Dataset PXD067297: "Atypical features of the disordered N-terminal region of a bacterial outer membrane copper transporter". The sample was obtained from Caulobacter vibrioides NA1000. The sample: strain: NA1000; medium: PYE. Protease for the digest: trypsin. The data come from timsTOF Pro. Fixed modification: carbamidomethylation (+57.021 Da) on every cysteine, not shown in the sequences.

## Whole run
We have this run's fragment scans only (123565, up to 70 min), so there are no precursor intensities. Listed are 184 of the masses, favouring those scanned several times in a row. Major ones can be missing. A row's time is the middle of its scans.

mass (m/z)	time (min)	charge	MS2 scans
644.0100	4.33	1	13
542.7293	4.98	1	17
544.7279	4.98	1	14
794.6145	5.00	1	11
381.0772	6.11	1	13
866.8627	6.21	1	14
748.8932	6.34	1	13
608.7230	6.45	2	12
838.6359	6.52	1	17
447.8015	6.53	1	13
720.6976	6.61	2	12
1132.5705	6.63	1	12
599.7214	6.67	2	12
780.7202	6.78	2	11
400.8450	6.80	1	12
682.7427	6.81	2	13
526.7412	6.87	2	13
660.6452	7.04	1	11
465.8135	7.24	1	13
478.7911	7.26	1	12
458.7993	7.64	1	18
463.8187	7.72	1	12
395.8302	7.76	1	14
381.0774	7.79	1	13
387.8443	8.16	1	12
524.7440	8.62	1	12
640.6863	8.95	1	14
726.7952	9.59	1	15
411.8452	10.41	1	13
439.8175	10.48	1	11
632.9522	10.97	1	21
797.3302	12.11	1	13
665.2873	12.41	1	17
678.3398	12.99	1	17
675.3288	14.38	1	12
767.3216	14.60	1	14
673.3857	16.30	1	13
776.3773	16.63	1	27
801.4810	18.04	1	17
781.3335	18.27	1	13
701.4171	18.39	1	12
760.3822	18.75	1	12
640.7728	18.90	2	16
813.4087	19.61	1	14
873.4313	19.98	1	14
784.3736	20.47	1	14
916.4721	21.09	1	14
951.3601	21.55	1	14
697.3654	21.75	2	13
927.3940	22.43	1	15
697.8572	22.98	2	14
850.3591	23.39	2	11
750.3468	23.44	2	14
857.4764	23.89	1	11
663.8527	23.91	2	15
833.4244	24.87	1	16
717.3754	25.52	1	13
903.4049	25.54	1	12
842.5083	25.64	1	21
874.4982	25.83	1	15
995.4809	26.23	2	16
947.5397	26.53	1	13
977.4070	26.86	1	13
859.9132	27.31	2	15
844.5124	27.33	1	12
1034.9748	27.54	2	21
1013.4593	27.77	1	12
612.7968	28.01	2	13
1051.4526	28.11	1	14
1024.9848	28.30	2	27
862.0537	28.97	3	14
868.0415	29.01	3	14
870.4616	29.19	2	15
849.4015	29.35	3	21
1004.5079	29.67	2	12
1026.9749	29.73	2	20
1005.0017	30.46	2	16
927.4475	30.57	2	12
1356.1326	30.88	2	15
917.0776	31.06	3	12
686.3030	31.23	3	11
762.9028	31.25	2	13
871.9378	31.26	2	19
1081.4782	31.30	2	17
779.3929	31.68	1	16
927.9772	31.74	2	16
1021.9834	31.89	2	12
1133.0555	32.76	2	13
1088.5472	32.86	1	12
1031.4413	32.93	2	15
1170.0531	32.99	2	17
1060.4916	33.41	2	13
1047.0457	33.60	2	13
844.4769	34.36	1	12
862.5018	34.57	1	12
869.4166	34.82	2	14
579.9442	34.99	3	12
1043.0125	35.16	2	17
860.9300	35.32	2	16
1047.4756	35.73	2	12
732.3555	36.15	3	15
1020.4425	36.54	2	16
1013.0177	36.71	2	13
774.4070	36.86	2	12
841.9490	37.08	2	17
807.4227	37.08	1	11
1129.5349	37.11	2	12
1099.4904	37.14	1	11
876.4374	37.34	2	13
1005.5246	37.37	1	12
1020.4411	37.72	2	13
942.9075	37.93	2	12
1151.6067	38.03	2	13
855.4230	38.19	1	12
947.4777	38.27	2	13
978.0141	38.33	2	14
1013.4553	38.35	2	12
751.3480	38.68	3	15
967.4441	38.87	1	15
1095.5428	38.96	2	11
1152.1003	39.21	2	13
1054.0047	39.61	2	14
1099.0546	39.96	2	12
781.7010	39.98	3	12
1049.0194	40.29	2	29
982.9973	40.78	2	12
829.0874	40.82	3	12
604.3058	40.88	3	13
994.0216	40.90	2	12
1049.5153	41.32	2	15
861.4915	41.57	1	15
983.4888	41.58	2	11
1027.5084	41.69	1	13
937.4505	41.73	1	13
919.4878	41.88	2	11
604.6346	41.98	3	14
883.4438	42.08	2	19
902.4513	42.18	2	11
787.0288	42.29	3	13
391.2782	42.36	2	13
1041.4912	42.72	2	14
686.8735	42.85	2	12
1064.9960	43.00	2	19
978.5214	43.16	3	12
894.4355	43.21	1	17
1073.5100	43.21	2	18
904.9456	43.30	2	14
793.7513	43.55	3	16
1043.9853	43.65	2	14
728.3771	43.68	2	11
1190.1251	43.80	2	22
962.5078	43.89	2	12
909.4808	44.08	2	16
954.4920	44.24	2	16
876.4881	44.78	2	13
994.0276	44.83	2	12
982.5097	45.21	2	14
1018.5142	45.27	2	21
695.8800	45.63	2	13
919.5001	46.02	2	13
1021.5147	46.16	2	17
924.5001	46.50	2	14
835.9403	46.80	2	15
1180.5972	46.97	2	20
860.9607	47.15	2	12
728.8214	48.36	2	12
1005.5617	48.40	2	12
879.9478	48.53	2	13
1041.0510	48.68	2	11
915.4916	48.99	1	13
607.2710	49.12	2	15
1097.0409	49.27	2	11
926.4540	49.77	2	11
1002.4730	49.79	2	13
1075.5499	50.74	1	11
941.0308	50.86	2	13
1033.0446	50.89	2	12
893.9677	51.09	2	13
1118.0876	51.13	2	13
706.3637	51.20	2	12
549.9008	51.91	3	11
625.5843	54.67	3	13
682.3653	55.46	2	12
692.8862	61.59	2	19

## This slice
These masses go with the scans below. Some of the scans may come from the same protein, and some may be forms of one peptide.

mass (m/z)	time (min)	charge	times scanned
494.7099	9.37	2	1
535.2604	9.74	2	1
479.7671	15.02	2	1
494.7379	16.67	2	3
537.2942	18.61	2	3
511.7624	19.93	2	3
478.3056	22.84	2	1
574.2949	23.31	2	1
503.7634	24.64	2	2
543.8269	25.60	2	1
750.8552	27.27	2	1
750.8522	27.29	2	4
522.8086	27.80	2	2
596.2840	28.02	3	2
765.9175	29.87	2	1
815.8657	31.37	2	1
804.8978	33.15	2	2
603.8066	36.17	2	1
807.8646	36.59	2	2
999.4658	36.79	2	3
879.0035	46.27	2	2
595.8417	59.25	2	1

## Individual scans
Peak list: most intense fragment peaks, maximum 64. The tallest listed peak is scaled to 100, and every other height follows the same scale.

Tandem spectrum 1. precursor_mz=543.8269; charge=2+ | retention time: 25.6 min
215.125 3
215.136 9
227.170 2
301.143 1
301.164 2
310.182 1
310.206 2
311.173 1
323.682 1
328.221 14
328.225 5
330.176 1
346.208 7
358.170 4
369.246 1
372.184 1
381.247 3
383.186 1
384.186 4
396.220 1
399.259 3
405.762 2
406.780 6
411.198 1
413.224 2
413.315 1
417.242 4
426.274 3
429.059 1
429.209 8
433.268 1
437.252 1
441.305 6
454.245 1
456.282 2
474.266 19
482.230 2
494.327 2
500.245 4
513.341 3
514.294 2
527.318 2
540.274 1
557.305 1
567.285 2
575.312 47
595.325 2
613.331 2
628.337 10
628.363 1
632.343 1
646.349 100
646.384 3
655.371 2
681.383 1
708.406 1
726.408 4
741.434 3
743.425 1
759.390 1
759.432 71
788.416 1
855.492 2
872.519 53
Explained peaks: [(346.21, "y3+"), (417.24, "y4+"), (474.27, "y5+"), (575.31, "y6+"), (646.35, "y7+"), (323.68, "y7++"), (759.43, "y8+"), (872.52, "y9+"), (215.14, "b2+"), (328.23, "b3+"), (441.31, "b4+"), (557.31, "y6-H2O+"), (628.34, "y7-H2O+"), (855.49, "y9-NH3+"), (494.33, "b5-H2O+"), (358.17, "internal-TGAQ"), (399.26, "internal-IIAT")]
Sequence: TIIIATGAQAK, 99%
Protein: Thioredoxin reductase (CCNA_02964, A0A0H3CAF0)

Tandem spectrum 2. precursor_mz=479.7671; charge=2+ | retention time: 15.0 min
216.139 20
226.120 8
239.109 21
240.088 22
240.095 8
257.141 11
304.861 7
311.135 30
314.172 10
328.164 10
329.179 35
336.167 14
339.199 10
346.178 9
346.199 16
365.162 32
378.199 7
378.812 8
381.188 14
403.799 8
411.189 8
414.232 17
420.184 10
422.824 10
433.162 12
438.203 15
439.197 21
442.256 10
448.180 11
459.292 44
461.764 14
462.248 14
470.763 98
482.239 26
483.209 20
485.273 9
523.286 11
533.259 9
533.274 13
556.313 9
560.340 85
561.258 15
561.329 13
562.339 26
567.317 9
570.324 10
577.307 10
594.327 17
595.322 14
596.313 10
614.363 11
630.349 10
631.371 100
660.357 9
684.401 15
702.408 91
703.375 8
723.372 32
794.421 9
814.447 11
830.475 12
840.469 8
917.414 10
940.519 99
Explained peaks: [(459.29, "y4+"), (560.34, "y5+"), (631.37, "y6+"), (702.41, "y7+"), (830.48, "y8+"), (328.16, "b3+"), (329.18, "y3-NH3+"), (614.36, "y6-NH3+"), (684.40, "y7-H2O+"), (239.11, "b2-H2O+"), (240.10, "b2-NH3+"), (311.14, "b3-NH3+"), (381.19, "b4-H2O+"), (482.24, "b5-H2O+"), (595.32, "b6-H2O+"), (596.31, "b6-NH3+"), (723.37, "b7-H2O+"), (794.42, "b8-H2O+"), (470.76, "precursor-H2O++"), (414.23, "internal-ATLQ")]
Sequence: QQAATLQAK, 99%
Protein: OmpH-like outer membrane protein (CCNA_01991, A0A0H3C992)

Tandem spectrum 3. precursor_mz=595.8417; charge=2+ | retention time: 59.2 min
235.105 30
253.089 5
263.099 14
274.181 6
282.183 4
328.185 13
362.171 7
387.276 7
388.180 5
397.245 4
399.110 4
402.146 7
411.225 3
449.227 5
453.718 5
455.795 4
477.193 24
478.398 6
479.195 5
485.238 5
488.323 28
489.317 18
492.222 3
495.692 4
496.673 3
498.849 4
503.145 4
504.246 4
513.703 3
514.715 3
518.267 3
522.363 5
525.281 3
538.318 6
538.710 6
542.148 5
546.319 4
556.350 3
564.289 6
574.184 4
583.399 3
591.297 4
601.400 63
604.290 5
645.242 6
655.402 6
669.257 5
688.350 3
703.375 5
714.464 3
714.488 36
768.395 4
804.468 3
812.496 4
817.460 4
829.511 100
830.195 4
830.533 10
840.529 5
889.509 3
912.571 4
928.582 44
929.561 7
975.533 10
Explained peaks: [(387.28, "y3+"), (488.32, "y4+"), (601.40, "y5+"), (714.49, "y6+"), (829.51, "y7+"), (928.58, "y8+"), (263.10, "b2+"), (362.17, "b3+"), (477.19, "b4+"), (703.38, "b6+"), (583.40, "y5-H2O+"), (812.50, "y7-NH3+"), (455.80, "y8-H2O++"), (235.11, "a2+"), (328.19, "internal-VDL")]
Sequence: DFVDLLTLVR, 99%
Protein: Lumazine-bd-2 family protein (CCNA_03069, A0A0H3CBB5)

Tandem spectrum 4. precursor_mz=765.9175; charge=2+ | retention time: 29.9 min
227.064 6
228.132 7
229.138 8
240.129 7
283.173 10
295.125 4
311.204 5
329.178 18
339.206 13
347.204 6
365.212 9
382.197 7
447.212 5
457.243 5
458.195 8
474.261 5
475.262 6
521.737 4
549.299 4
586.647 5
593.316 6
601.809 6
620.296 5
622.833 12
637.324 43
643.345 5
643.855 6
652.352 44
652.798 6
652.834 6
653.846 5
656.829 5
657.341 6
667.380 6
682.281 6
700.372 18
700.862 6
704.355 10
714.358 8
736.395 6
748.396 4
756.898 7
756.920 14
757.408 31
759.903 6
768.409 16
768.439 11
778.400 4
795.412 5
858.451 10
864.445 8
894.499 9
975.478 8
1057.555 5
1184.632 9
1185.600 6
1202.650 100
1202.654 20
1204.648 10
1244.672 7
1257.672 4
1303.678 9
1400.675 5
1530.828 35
Explained peaks: [(474.26, "y4+"), (637.32, "y5+"), (736.40, "y6+"), (864.45, "y7+"), (1202.65, "y10+"), (1303.68, "y11+"), (652.35, "y11++"), (228.13, "b2+"), (329.18, "b3+"), (667.38, "b6+"), (795.41, "b7+"), (894.50, "b8+"), (1057.56, "b9+"), (1185.60, "b10+"), (457.24, "y4-NH3+"), (620.30, "y5-NH3+"), (975.48, "y8-NH3+"), (593.32, "y10-NH3++"), (643.35, "y11-H2O++"), (700.37, "y12-H2O++"), (700.86, "y12-NH3++"), (778.40, "b7-NH3+"), (756.92, "precursor-H2O++"), (757.41, "precursor-NH3++")]
Sequence: LNTPIQQVYQAQK, 99%
Protein: OmpH-like outer membrane protein (CCNA_01991, A0A0H3C992)

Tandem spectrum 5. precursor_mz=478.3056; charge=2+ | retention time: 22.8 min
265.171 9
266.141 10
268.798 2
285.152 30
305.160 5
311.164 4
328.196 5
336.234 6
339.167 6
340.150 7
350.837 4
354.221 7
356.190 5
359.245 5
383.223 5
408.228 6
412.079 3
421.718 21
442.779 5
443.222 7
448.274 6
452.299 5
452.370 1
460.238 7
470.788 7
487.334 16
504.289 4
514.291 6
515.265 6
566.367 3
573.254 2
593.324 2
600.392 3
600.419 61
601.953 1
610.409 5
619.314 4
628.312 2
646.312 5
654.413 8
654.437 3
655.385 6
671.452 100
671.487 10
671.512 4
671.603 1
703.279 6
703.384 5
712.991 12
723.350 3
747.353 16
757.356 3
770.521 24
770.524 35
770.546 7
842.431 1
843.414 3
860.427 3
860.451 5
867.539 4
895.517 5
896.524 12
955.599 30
Explained peaks: [(487.33, "y4+"), (600.42, "y5+"), (671.45, "y6+"), (336.23, "y6++"), (770.52, "y7+"), (442.78, "y8++"), (285.15, "b3+"), (356.19, "b4+"), (654.44, "y6-NH3+"), (867.54, "y8-NH3+"), (339.17, "b4-NH3+"), (328.20, "a4+"), (955.60, "precursor+")]
Sequence: ANVALALKR, 99%
Protein: UTP--glucose-1-phosphate uridylyltransferase (CCNA_03752, A0A0H3CCD6)

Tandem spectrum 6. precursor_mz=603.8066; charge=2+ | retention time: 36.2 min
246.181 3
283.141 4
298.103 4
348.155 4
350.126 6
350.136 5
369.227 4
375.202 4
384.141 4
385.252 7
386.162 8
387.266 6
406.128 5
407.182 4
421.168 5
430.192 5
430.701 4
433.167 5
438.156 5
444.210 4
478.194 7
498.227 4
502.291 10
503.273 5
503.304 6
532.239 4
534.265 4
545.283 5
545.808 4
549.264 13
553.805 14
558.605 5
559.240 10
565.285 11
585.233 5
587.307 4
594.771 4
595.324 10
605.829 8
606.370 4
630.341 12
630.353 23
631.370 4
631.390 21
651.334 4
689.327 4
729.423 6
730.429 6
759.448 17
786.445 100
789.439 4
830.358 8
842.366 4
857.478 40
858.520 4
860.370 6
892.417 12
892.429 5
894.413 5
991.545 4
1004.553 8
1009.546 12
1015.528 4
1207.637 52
Explained peaks: [(387.27, "y3+"), (502.29, "y4+"), (630.35, "y5+"), (729.42, "y6+"), (786.45, "y7+"), (857.48, "y8+"), (1004.55, "y9+"), (350.14, "b3+"), (421.17, "b4+"), (478.19, "b5+"), (375.20, "internal-FAGV")]
Sequence: SDFAGVQDVLR, 99%
Protein: Lumazine-bd-2 family protein (CCNA_03069, A0A0H3CBB5)
Probable co-eluting peptide: TPSYQFVPIR [z=2] - y3+ 385.25, y5+ 631.39, y6+ 759.45, y8+ 1009.55

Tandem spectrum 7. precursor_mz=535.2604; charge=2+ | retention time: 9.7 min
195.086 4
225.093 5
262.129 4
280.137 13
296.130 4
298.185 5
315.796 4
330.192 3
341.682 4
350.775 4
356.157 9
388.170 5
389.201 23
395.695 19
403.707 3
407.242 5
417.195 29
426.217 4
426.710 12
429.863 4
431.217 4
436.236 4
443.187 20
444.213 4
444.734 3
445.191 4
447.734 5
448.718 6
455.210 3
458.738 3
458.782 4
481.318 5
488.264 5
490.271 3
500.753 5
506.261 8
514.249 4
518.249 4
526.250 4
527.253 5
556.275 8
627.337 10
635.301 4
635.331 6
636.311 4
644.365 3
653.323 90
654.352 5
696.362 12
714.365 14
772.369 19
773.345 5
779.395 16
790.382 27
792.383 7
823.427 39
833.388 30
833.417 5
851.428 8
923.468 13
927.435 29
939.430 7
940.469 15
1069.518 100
Explained peaks: [(356.16, "y3+"), (443.19, "y4+"), (556.28, "y5+"), (653.32, "y6+"), (790.38, "y7+"), (395.70, "y7++"), (927.44, "y8+"), (280.14, "b3+"), (417.20, "b4+"), (514.25, "b5+"), (627.34, "b6+"), (714.37, "b7+"), (851.43, "b8+"), (426.22, "b8++"), (772.37, "y7-H2O+"), (262.13, "b3-H2O+"), (696.36, "b7-H2O+"), (833.42, "b8-H2O+"), (389.20, "a4+"), (823.43, "a8+"), (526.25, "precursor-H2O++"), (1069.52, "precursor+")]
Sequence: AAHHPISHAE, 99%
Protein: Thioredoxin reductase (CCNA_02964, A0A0H3CAF0)

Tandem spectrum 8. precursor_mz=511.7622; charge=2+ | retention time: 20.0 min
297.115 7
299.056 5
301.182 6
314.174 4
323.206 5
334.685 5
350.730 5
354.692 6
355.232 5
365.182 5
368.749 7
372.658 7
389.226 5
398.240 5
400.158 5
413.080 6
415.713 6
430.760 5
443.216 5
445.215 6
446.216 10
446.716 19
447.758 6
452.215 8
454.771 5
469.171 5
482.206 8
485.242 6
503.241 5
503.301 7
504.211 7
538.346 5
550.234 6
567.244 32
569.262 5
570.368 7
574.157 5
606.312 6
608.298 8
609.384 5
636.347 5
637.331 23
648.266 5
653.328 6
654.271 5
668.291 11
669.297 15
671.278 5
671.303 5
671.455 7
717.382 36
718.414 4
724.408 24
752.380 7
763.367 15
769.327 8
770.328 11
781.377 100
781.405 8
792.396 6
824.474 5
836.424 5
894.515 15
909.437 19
Explained peaks: [(365.18, "y3+"), (452.22, "y4+"), (567.24, "y5+"), (668.29, "y6+"), (781.38, "y7+"), (909.44, "y8+"), (355.23, "b3+"), (763.37, "y7-H2O+"), (446.22, "y8-H2O++"), (446.72, "y8-NH3++"), (503.24, "precursor-NH3++")]
Sequence: IQLTDSM[Oxidation]AK, 99%
Protein: UTP--glucose-1-phosphate uridylyltransferase (CCNA_03752, A0A0H3CCD6)

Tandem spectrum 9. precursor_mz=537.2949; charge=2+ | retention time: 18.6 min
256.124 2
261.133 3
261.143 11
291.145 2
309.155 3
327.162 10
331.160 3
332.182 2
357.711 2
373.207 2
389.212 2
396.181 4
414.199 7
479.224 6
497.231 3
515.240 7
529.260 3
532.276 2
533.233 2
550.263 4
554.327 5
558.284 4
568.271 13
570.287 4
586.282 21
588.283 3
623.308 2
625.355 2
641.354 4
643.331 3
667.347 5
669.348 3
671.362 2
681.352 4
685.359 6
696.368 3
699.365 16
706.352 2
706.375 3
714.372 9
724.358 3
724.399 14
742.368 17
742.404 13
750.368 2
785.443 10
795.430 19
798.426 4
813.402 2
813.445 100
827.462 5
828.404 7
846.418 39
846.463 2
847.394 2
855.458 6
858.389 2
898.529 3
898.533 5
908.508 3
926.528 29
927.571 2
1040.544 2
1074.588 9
Explained peaks: [(261.14, "y2+"), (332.18, "y3+"), (846.42, "y9+"), (554.33, "b6+"), (641.35, "b7+"), (742.40, "b8+"), (813.45, "b9+"), (926.53, "b10+"), (828.40, "y9-H2O+"), (724.40, "b8-H2O+"), (795.43, "b9-H2O+"), (908.51, "b10-H2O+"), (785.44, "a9+"), (898.53, "a10+"), (331.16, "internal-ASTA"), (373.21, "internal-STAI"), (414.20, "internal-PGTAS"), (515.24, "internal-PGTAST")]
Sequence: VKPGTASTAIE, 99%
Protein: Thioredoxin reductase (CCNA_02964, A0A0H3CAF0)

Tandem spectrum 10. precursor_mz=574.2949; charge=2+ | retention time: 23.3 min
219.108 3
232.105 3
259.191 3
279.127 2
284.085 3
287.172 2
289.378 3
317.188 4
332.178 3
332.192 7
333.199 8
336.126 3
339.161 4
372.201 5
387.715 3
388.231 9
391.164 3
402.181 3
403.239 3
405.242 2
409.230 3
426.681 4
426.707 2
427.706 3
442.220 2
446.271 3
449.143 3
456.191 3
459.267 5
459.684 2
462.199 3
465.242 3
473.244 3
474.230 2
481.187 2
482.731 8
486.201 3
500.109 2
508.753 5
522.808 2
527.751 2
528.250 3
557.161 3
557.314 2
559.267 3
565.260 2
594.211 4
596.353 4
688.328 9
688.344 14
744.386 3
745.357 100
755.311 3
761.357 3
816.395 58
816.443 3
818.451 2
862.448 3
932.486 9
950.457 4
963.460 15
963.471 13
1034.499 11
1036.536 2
Explained peaks: [(317.19, "y3+"), (388.23, "y4+"), (459.27, "y5+"), (688.34, "y7+"), (745.36, "y8+"), (816.40, "y9+"), (963.46, "y10+"), (1034.50, "y11+"), (332.19, "b3+"), (403.24, "b4+"), (508.75, "y11-H2O++")]
Sequence: IAFAGDNAAAAR, 99%
Protein: Lumazine-bd-2 family protein (CCNA_03069, A0A0H3CBB5)

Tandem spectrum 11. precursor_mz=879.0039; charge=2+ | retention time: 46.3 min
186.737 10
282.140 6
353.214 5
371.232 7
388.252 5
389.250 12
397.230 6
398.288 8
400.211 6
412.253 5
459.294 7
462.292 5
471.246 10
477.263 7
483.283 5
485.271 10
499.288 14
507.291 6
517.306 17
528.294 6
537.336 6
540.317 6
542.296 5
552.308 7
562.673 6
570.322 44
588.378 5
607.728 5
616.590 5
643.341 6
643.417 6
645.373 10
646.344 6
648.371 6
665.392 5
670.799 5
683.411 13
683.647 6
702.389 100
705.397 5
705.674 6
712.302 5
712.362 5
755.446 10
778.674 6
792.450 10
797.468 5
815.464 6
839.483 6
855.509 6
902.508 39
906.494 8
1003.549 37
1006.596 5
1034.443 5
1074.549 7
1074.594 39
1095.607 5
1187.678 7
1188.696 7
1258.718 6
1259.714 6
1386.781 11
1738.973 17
Explained peaks: [(389.25, "y3+"), (517.31, "y5+"), (645.37, "y7+"), (702.39, "y8+"), (815.46, "y9+"), (902.51, "y10+"), (1003.55, "y11+"), (1074.59, "y12+"), (1187.68, "y13+"), (1258.72, "y14+"), (1386.78, "y15+"), (371.23, "b4+"), (499.29, "b5+"), (570.32, "b6+"), (683.41, "b7+"), (855.51, "b9+"), (797.47, "y9-H2O+"), (353.21, "b4-H2O+"), (552.31, "b6-H2O+"), (665.39, "b7-H2O+"), (1095.61, "b12-NH3+"), (1259.71, "y14+ iso1")]
Sequence: VLSAQALATSIGGAGATLR, 99%
Protein: TonB-dependent receptor SucA (CCNA_01194, A0A0H3C7C3)

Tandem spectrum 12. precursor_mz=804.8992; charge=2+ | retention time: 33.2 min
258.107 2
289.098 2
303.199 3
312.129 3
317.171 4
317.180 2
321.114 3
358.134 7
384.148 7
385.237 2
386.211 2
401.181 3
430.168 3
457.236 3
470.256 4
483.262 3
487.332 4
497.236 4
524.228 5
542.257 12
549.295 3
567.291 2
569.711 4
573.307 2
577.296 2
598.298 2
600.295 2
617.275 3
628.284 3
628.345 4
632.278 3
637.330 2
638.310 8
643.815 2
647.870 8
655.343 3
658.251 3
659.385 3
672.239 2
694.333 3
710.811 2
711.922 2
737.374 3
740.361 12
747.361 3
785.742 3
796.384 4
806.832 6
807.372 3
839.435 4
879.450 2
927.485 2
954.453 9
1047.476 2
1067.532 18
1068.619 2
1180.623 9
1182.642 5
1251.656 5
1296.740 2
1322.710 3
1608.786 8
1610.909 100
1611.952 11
Explained peaks: [(577.30, "y6+"), (740.36, "y7+"), (839.44, "y8+"), (954.45, "y9+"), (1067.53, "y10+"), (1180.62, "y11+"), (1251.66, "y12+"), (1322.71, "y13+"), (358.13, "b4+"), (542.26, "b6+"), (655.34, "b7+"), (637.33, "b7-H2O+"), (638.31, "b7-NH3+"), (796.38, "precursor-NH3++"), (1608.79, "precursor+")]
Sequence: GDNAALLDVYNSAGTK, 99%
Protein: TonB-dependent receptor SucA (CCNA_01194, A0A0H3C7C3)

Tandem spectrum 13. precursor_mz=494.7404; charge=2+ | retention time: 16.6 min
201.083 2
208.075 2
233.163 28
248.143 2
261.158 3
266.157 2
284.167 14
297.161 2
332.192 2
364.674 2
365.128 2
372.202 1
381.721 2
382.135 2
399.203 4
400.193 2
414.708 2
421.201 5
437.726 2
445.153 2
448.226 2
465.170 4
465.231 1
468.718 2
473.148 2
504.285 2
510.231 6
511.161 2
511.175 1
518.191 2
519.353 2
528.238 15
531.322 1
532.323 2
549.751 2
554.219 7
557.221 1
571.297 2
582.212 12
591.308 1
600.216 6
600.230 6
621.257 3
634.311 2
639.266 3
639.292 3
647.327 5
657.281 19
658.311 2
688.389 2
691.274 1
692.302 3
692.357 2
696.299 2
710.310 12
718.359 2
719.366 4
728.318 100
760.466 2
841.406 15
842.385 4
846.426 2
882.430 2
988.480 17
Explained peaks: [(284.17, "y2+"), (399.20, "y3+"), (528.24, "y4+"), (657.28, "y5+"), (728.32, "y6+"), (841.41, "y7+"), (421.20, "y7++"), (261.16, "b2+"), (332.19, "b3+"), (510.23, "y4-H2O+"), (639.27, "y5-H2O+"), (710.31, "y6-H2O+"), (233.16, "a2+"), (382.14, "internal-EDH"), (445.15, "internal-AEED"), (511.18, "internal-EEDH")]
Sequence: FLAEEDHK, 99%
Protein: Thioredoxin reductase (CCNA_02964, A0A0H3CAF0)

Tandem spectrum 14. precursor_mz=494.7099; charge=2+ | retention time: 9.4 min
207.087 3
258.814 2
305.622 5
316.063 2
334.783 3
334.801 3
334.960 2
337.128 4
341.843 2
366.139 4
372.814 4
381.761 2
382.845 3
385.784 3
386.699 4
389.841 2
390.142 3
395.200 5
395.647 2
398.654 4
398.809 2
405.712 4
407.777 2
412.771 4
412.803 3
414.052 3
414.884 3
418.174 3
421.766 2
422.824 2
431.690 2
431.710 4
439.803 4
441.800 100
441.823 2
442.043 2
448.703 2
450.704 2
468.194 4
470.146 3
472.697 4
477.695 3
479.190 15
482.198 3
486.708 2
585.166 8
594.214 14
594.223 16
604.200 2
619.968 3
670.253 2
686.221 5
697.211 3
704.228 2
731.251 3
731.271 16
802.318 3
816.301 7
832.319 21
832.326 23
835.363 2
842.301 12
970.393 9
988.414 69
Explained peaks: [(479.19, "y4+"), (594.21, "y5+"), (731.27, "y6+"), (366.14, "y6++"), (832.32, "y7+"), (395.20, "b4+"), (670.25, "b6+"), (842.30, "b8+")]
Sequence: GVTHDCGDK, 90%
Protein: UTP--glucose-1-phosphate uridylyltransferase (CCNA_03752, A0A0H3CCD6)

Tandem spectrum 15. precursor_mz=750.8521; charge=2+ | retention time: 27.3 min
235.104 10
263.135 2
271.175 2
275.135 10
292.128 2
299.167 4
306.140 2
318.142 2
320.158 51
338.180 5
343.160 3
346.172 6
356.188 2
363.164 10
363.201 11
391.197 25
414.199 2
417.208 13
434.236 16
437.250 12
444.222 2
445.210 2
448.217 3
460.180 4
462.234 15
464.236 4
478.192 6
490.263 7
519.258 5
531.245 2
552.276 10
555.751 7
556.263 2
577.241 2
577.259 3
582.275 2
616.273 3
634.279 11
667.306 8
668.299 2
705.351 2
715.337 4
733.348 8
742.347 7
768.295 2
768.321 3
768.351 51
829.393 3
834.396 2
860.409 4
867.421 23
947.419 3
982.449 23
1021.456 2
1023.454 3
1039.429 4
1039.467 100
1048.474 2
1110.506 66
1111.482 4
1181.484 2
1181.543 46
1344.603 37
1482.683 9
Explained peaks: [(338.18, "y2+"), (437.25, "y3+"), (552.28, "y4+"), (667.31, "y5+"), (768.35, "y6+"), (867.42, "y7+"), (982.45, "y8+"), (1039.47, "y9+"), (1110.51, "y10+"), (555.75, "y10++"), (1181.54, "y11+"), (1344.60, "y12+"), (320.16, "b3+"), (391.20, "b4+"), (462.23, "b5+"), (519.26, "b6+"), (634.28, "b7+"), (733.35, "b8+"), (834.40, "b9+"), (1021.46, "y9-H2O+"), (582.28, "y11-H2O++"), (444.22, "b5-H2O+"), (616.27, "b7-H2O+"), (715.34, "b8-H2O+"), (363.20, "a4+"), (434.24, "a5+"), (705.35, "a8+"), (742.35, "precursor-NH3++"), (343.16, "internal-AGDV"), (363.16, "internal-YAAG")]
Sequence: GVYAAGDVTDDVYR, 99%
Protein: Thioredoxin reductase (CCNA_02964, A0A0H3CAF0)

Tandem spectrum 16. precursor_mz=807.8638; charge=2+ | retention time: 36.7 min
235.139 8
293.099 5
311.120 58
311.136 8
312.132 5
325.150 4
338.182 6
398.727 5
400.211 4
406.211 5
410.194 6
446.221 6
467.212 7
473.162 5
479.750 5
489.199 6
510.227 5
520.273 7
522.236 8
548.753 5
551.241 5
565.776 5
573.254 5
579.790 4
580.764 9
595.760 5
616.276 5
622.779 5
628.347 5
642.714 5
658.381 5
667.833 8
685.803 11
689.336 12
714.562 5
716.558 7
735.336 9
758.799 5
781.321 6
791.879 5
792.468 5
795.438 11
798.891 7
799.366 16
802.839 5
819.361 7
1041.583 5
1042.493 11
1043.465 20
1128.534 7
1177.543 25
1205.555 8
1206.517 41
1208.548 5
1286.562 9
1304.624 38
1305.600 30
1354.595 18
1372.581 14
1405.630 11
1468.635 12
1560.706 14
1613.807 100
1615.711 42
Explained peaks: [(311.12, "y2+"), (410.19, "y3+"), (573.25, "y4+"), (685.80, "y11++"), (616.28, "b5+"), (1042.49, "b9+"), (1205.56, "b10+"), (1304.62, "b11+"), (1177.54, "a10+"), (799.37, "precursor-NH3++")]
Sequence: LMQDQAFHAYVYE, 50%
Protein: UTP--glucose-1-phosphate uridylyltransferase (CCNA_03752, A0A0H3CCD6), if the peptide is right

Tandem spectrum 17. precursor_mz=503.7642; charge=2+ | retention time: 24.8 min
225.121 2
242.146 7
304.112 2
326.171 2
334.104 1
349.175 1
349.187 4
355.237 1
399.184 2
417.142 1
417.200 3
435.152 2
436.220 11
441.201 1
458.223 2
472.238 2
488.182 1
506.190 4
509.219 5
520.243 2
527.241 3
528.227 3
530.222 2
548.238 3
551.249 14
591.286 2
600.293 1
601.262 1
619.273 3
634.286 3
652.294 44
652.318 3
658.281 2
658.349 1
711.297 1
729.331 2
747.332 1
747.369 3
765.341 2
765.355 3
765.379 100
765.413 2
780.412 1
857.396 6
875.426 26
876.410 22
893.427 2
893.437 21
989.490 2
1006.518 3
Compared with scan 8, the neutral mass is about 16.00 Da lighter. Shared peaks include that scan's b3+. Shifted by that mass: that scan's y3+ to 349.19, y4+ to 436.22, y5+ to 551.25, y6+ to 652.29, y7+ to 765.38.
Explained peaks: [(349.19, "y3+"), (436.22, "y4+"), (551.25, "y5+"), (652.29, "y6+"), (765.38, "y7+"), (893.44, "y8+"), (242.15, "b2+"), (355.24, "b3+"), (658.35, "b6+"), (634.29, "y6-H2O+"), (747.37, "y7-H2O+"), (875.43, "y8-H2O+"), (876.41, "y8-NH3+"), (225.12, "b2-NH3+"), (1006.52, "precursor+"), (304.11, "internal-TDS"), (334.10, "internal-DSM"), (417.20, "internal-LTDS"), (435.15, "internal-TDSM"), (458.22, "internal-QLTD")]
Sequence: IQLTDSMAK, 99%
Protein: UTP--glucose-1-phosphate uridylyltransferase (CCNA_03752, A0A0H3CCD6)

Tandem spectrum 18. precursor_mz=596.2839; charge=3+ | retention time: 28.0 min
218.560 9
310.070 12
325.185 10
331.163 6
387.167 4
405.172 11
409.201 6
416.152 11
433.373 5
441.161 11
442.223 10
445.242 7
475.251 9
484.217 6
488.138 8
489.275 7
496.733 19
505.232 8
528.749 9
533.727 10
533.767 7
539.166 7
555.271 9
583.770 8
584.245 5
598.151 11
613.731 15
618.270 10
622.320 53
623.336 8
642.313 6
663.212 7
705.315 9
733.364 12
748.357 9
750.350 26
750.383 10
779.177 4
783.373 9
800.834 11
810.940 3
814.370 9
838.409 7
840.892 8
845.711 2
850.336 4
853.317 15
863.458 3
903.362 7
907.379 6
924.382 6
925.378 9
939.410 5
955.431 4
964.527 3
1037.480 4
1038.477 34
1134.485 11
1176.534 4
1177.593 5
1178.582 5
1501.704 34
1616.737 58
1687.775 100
Explained peaks: [(475.25, "y5+"), (622.32, "y6+"), (750.38, "y7+"), (863.46, "y8+"), (964.53, "y9+"), (1501.70, "y14+"), (1616.74, "y15+"), (1687.78, "y16+"), (924.38, "b9+"), (1037.48, "b10+"), (733.36, "y7-NH3+")]
Sequence: VADGMHPDTLQFGAEAK, 99%
Protein: TonB-dependent receptor SucA (CCNA_01194, A0A0H3C7C3)

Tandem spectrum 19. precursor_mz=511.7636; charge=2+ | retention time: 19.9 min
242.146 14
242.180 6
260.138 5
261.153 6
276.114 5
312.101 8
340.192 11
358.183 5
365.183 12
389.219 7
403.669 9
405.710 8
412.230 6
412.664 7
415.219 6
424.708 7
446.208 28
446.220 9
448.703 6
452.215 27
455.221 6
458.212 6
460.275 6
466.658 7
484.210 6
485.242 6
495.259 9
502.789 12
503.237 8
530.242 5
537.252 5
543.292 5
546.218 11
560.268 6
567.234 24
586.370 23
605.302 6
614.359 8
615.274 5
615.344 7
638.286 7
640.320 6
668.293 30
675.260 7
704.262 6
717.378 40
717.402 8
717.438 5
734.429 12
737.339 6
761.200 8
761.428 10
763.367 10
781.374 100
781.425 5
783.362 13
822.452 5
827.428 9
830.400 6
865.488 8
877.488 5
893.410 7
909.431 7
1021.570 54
Same precursor as scan 8 and at about the same time. The peaks in common include that scan's y3+, y4+, y5+, y6+, y7+ and y8+.
Explained peaks: [(365.18, "y3+"), (452.22, "y4+"), (567.23, "y5+"), (668.29, "y6+"), (781.37, "y7+"), (909.43, "y8+"), (455.22, "y8++"), (242.15, "b2+"), (717.38, "y7-CH4SO+"), (763.37, "y7-H2O+"), (446.22, "y8-H2O++"), (640.32, "b6-H2O+")]
Sequence: IQLTDSM[Oxidation]AK, 99%
Protein: UTP--glucose-1-phosphate uridylyltransferase (CCNA_03752, A0A0H3CCD6)

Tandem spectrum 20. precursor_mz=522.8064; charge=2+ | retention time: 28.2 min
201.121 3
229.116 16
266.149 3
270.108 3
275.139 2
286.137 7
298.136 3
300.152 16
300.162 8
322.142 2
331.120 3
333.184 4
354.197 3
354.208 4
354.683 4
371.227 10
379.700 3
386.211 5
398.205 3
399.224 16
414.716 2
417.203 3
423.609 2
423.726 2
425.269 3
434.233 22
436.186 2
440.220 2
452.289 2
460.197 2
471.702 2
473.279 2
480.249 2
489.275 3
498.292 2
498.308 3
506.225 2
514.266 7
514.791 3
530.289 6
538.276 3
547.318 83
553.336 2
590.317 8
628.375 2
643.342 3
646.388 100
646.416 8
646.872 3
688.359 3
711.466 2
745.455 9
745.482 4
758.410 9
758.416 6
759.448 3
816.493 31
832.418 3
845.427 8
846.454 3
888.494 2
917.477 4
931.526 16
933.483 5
Explained peaks: [(333.18, "y3+"), (434.23, "y4+"), (547.32, "y5+"), (646.39, "y6+"), (745.46, "y7+"), (816.49, "y8+"), (931.53, "y9+"), (229.12, "b2+"), (300.15, "b3+"), (399.22, "b4+"), (498.29, "b5+"), (417.20, "y4-NH3+"), (530.29, "y5-NH3+"), (628.38, "y6-H2O+"), (201.12, "a2+"), (371.23, "a4+"), (286.14, "internal-DAV")]
Sequence: LDAVVITASR, 99%
Protein: TonB-dependent receptor SucA (CCNA_01194, A0A0H3C7C3)

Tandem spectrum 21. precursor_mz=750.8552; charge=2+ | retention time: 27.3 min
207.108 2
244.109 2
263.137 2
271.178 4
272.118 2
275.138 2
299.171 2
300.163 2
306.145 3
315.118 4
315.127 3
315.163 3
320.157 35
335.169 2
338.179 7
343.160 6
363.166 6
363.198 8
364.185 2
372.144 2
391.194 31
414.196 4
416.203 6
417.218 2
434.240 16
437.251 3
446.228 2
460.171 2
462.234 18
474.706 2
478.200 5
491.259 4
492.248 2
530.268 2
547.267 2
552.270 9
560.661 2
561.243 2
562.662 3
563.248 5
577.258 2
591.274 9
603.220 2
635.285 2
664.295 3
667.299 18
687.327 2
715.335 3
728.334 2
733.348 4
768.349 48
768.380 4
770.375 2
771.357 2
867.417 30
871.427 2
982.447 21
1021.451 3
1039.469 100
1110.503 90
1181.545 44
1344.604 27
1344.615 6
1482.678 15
Same precursor as scan 15 and at about the same time. The peaks in common include that scan's y5+, y6+, y7+, y8+, y9+, y10+, y11+ and y12+.
Explained peaks: [(338.18, "y2+"), (437.25, "y3+"), (552.27, "y4+"), (667.30, "y5+"), (768.35, "y6+"), (867.42, "y7+"), (982.45, "y8+"), (1039.47, "y9+"), (1110.50, "y10+"), (1181.55, "y11+"), (591.27, "y11++"), (1344.60, "y12+"), (320.16, "b3+"), (391.19, "b4+"), (462.23, "b5+"), (733.35, "b8+"), (1021.45, "y9-H2O+"), (664.30, "y12-NH3++"), (715.34, "b8-H2O+"), (363.20, "a4+"), (434.24, "a5+"), (263.14, "internal-VY"), (306.15, "internal-YAA"), (315.13, "internal-AAGD"), (343.16, "internal-AGDV"), (363.17, "internal-YAAG")]
Sequence: GVYAAGDVTDDVYR, 99%
Protein: Thioredoxin reductase (CCNA_02964, A0A0H3CAF0)

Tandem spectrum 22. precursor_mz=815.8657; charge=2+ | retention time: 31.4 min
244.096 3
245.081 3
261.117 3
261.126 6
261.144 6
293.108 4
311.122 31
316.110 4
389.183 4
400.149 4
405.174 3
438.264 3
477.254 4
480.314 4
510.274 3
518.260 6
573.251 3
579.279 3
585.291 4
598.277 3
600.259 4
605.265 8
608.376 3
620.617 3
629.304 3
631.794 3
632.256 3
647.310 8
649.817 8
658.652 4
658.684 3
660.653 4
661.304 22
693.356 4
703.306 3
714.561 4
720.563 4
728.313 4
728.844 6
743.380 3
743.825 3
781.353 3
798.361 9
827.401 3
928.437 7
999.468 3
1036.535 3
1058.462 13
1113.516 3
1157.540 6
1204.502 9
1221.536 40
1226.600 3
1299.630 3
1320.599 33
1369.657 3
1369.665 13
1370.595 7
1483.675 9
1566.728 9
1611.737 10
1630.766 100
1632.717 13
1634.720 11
Explained peaks: [(311.12, "y2+"), (573.25, "y4+"), (781.35, "y6+"), (928.44, "y7+"), (999.47, "y8+"), (1370.60, "y11+"), (261.13, "b2+"), (389.18, "b3+"), (703.31, "b6+"), (1058.46, "b9+"), (1221.54, "b10+"), (1320.60, "b11+"), (1483.68, "b12+"), (293.11, "y2-H2O+"), (1157.54, "b10-CH4SO+"), (1204.50, "b10-NH3+")]
Sequence: LM[Oxidation]QDQAFHAYVYE, 99%
Protein: UTP--glucose-1-phosphate uridylyltransferase (CCNA_03752, A0A0H3CCD6)

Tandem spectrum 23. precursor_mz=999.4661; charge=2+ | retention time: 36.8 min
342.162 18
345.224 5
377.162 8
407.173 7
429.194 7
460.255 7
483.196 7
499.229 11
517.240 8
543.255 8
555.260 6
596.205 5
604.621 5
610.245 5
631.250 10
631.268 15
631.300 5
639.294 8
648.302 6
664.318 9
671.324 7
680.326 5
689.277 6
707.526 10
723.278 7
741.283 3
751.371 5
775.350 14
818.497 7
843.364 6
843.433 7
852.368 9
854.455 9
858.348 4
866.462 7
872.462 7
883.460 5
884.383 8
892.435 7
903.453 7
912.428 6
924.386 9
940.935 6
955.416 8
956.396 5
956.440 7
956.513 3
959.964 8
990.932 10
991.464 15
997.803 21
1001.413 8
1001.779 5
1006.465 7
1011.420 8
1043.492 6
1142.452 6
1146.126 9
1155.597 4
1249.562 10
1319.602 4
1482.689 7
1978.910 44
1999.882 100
Explained peaks: [(345.22, "y3+"), (460.26, "y4+"), (680.33, "y6+"), (751.37, "y7+"), (1155.60, "y11+"), (1482.69, "y14+"), (631.27, "b7+"), (843.36, "b9+"), (956.44, "b10+"), (940.94, "y19-H2O++"), (990.93, "precursor-NH3++")]
Sequence: VTGSNGDPDIGSFAGYDIGR, 90%
Protein: TonB-dependent receptor SucA (CCNA_01194, A0A0H3C7C3)

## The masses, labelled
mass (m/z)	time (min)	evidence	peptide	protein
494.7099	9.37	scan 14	GVTHDCGDK	UTP--glucose-1-phosphate uridylyltransferase (A0A0H3CCD6)
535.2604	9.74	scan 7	AAHHPISHAE	Thioredoxin reductase (A0A0H3CAF0)
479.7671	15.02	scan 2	QQAATLQAK	OmpH-like outer membrane protein (A0A0H3C992)
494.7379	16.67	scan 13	FLAEEDHK	Thioredoxin reductase (A0A0H3CAF0)
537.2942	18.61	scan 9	VKPGTASTAIE	Thioredoxin reductase (A0A0H3CAF0)
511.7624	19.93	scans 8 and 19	IQLTDSM[Oxidation]AK	UTP--glucose-1-phosphate uridylyltransferase (A0A0H3CCD6)
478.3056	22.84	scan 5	ANVALALKR	UTP--glucose-1-phosphate uridylyltransferase (A0A0H3CCD6)
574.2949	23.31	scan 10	IAFAGDNAAAAR	Lumazine-bd-2 family protein (A0A0H3CBB5)
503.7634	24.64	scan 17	IQLTDSMAK	UTP--glucose-1-phosphate uridylyltransferase (A0A0H3CCD6)
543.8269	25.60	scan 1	TIIIATGAQAK	Thioredoxin reductase (A0A0H3CAF0)
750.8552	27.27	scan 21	GVYAAGDVTDDVYR	Thioredoxin reductase (A0A0H3CAF0)
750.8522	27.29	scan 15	GVYAAGDVTDDVYR	Thioredoxin reductase (A0A0H3CAF0)
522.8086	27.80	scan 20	LDAVVITASR	TonB-dependent receptor SucA (A0A0H3C7C3)
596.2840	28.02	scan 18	VADGMHPDTLQFGAEAK	TonB-dependent receptor SucA (A0A0H3C7C3)
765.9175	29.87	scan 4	LNTPIQQVYQAQK	OmpH-like outer membrane protein (A0A0H3C992)
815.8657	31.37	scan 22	LM[Oxidation]QDQAFHAYVYE	UTP--glucose-1-phosphate uridylyltransferase (A0A0H3CCD6)
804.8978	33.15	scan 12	GDNAALLDVYNSAGTK	TonB-dependent receptor SucA (A0A0H3C7C3)
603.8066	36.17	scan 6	SDFAGVQDVLR	Lumazine-bd-2 family protein (A0A0H3CBB5)
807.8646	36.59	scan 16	LMQDQAFHAYVYE (uncertain)	UTP--glucose-1-phosphate uridylyltransferase (A0A0H3CCD6), if the peptide is right
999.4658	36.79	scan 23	VTGSNGDPDIGSFAGYDIGR	TonB-dependent receptor SucA (A0A0H3C7C3)
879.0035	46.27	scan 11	VLSAQALATSIGGAGATLR	TonB-dependent receptor SucA (A0A0H3C7C3)
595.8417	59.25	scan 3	DFVDLLTLVR	Lumazine-bd-2 family protein (A0A0H3CBB5)

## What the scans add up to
- Scans 1, 7, 9, 13, 15 and 21: 5 peptides of Thioredoxin reductase (CCNA_02964, A0A0H3CAF0). These scans cover residues 111-121, 268-292 and 311-328 of its 335 residues.
- Scans 2 and 4: 2 peptides of OmpH-like outer membrane protein (CCNA_01991, A0A0H3C992). These scans cover residues 106-114 and 144-156 of its 212 residues.
- Scans 3, 6 and 10: 3 peptides of Lumazine-bd-2 family protein (CCNA_03069, A0A0H3CBB5). These scans cover residues 2-12, 76-87 and 96-105 of its 123 residues.
- Scans 5, 8, 14, 17, 19 and 22: 4 peptides of UTP--glucose-1-phosphate uridylyltransferase (CCNA_03752, A0A0H3CCD6). These scans cover residues 237-267 and 273-281 of its 298 residues. Scan 16 may belong here too.
- Scans 11, 12, 18, 20 and 23: 5 peptides of TonB-dependent receptor SucA (CCNA_01194, A0A0H3C7C3). These scans cover residues 38-47, 266-285, 310-326, 355-373 and 457-472 of its 817 residues.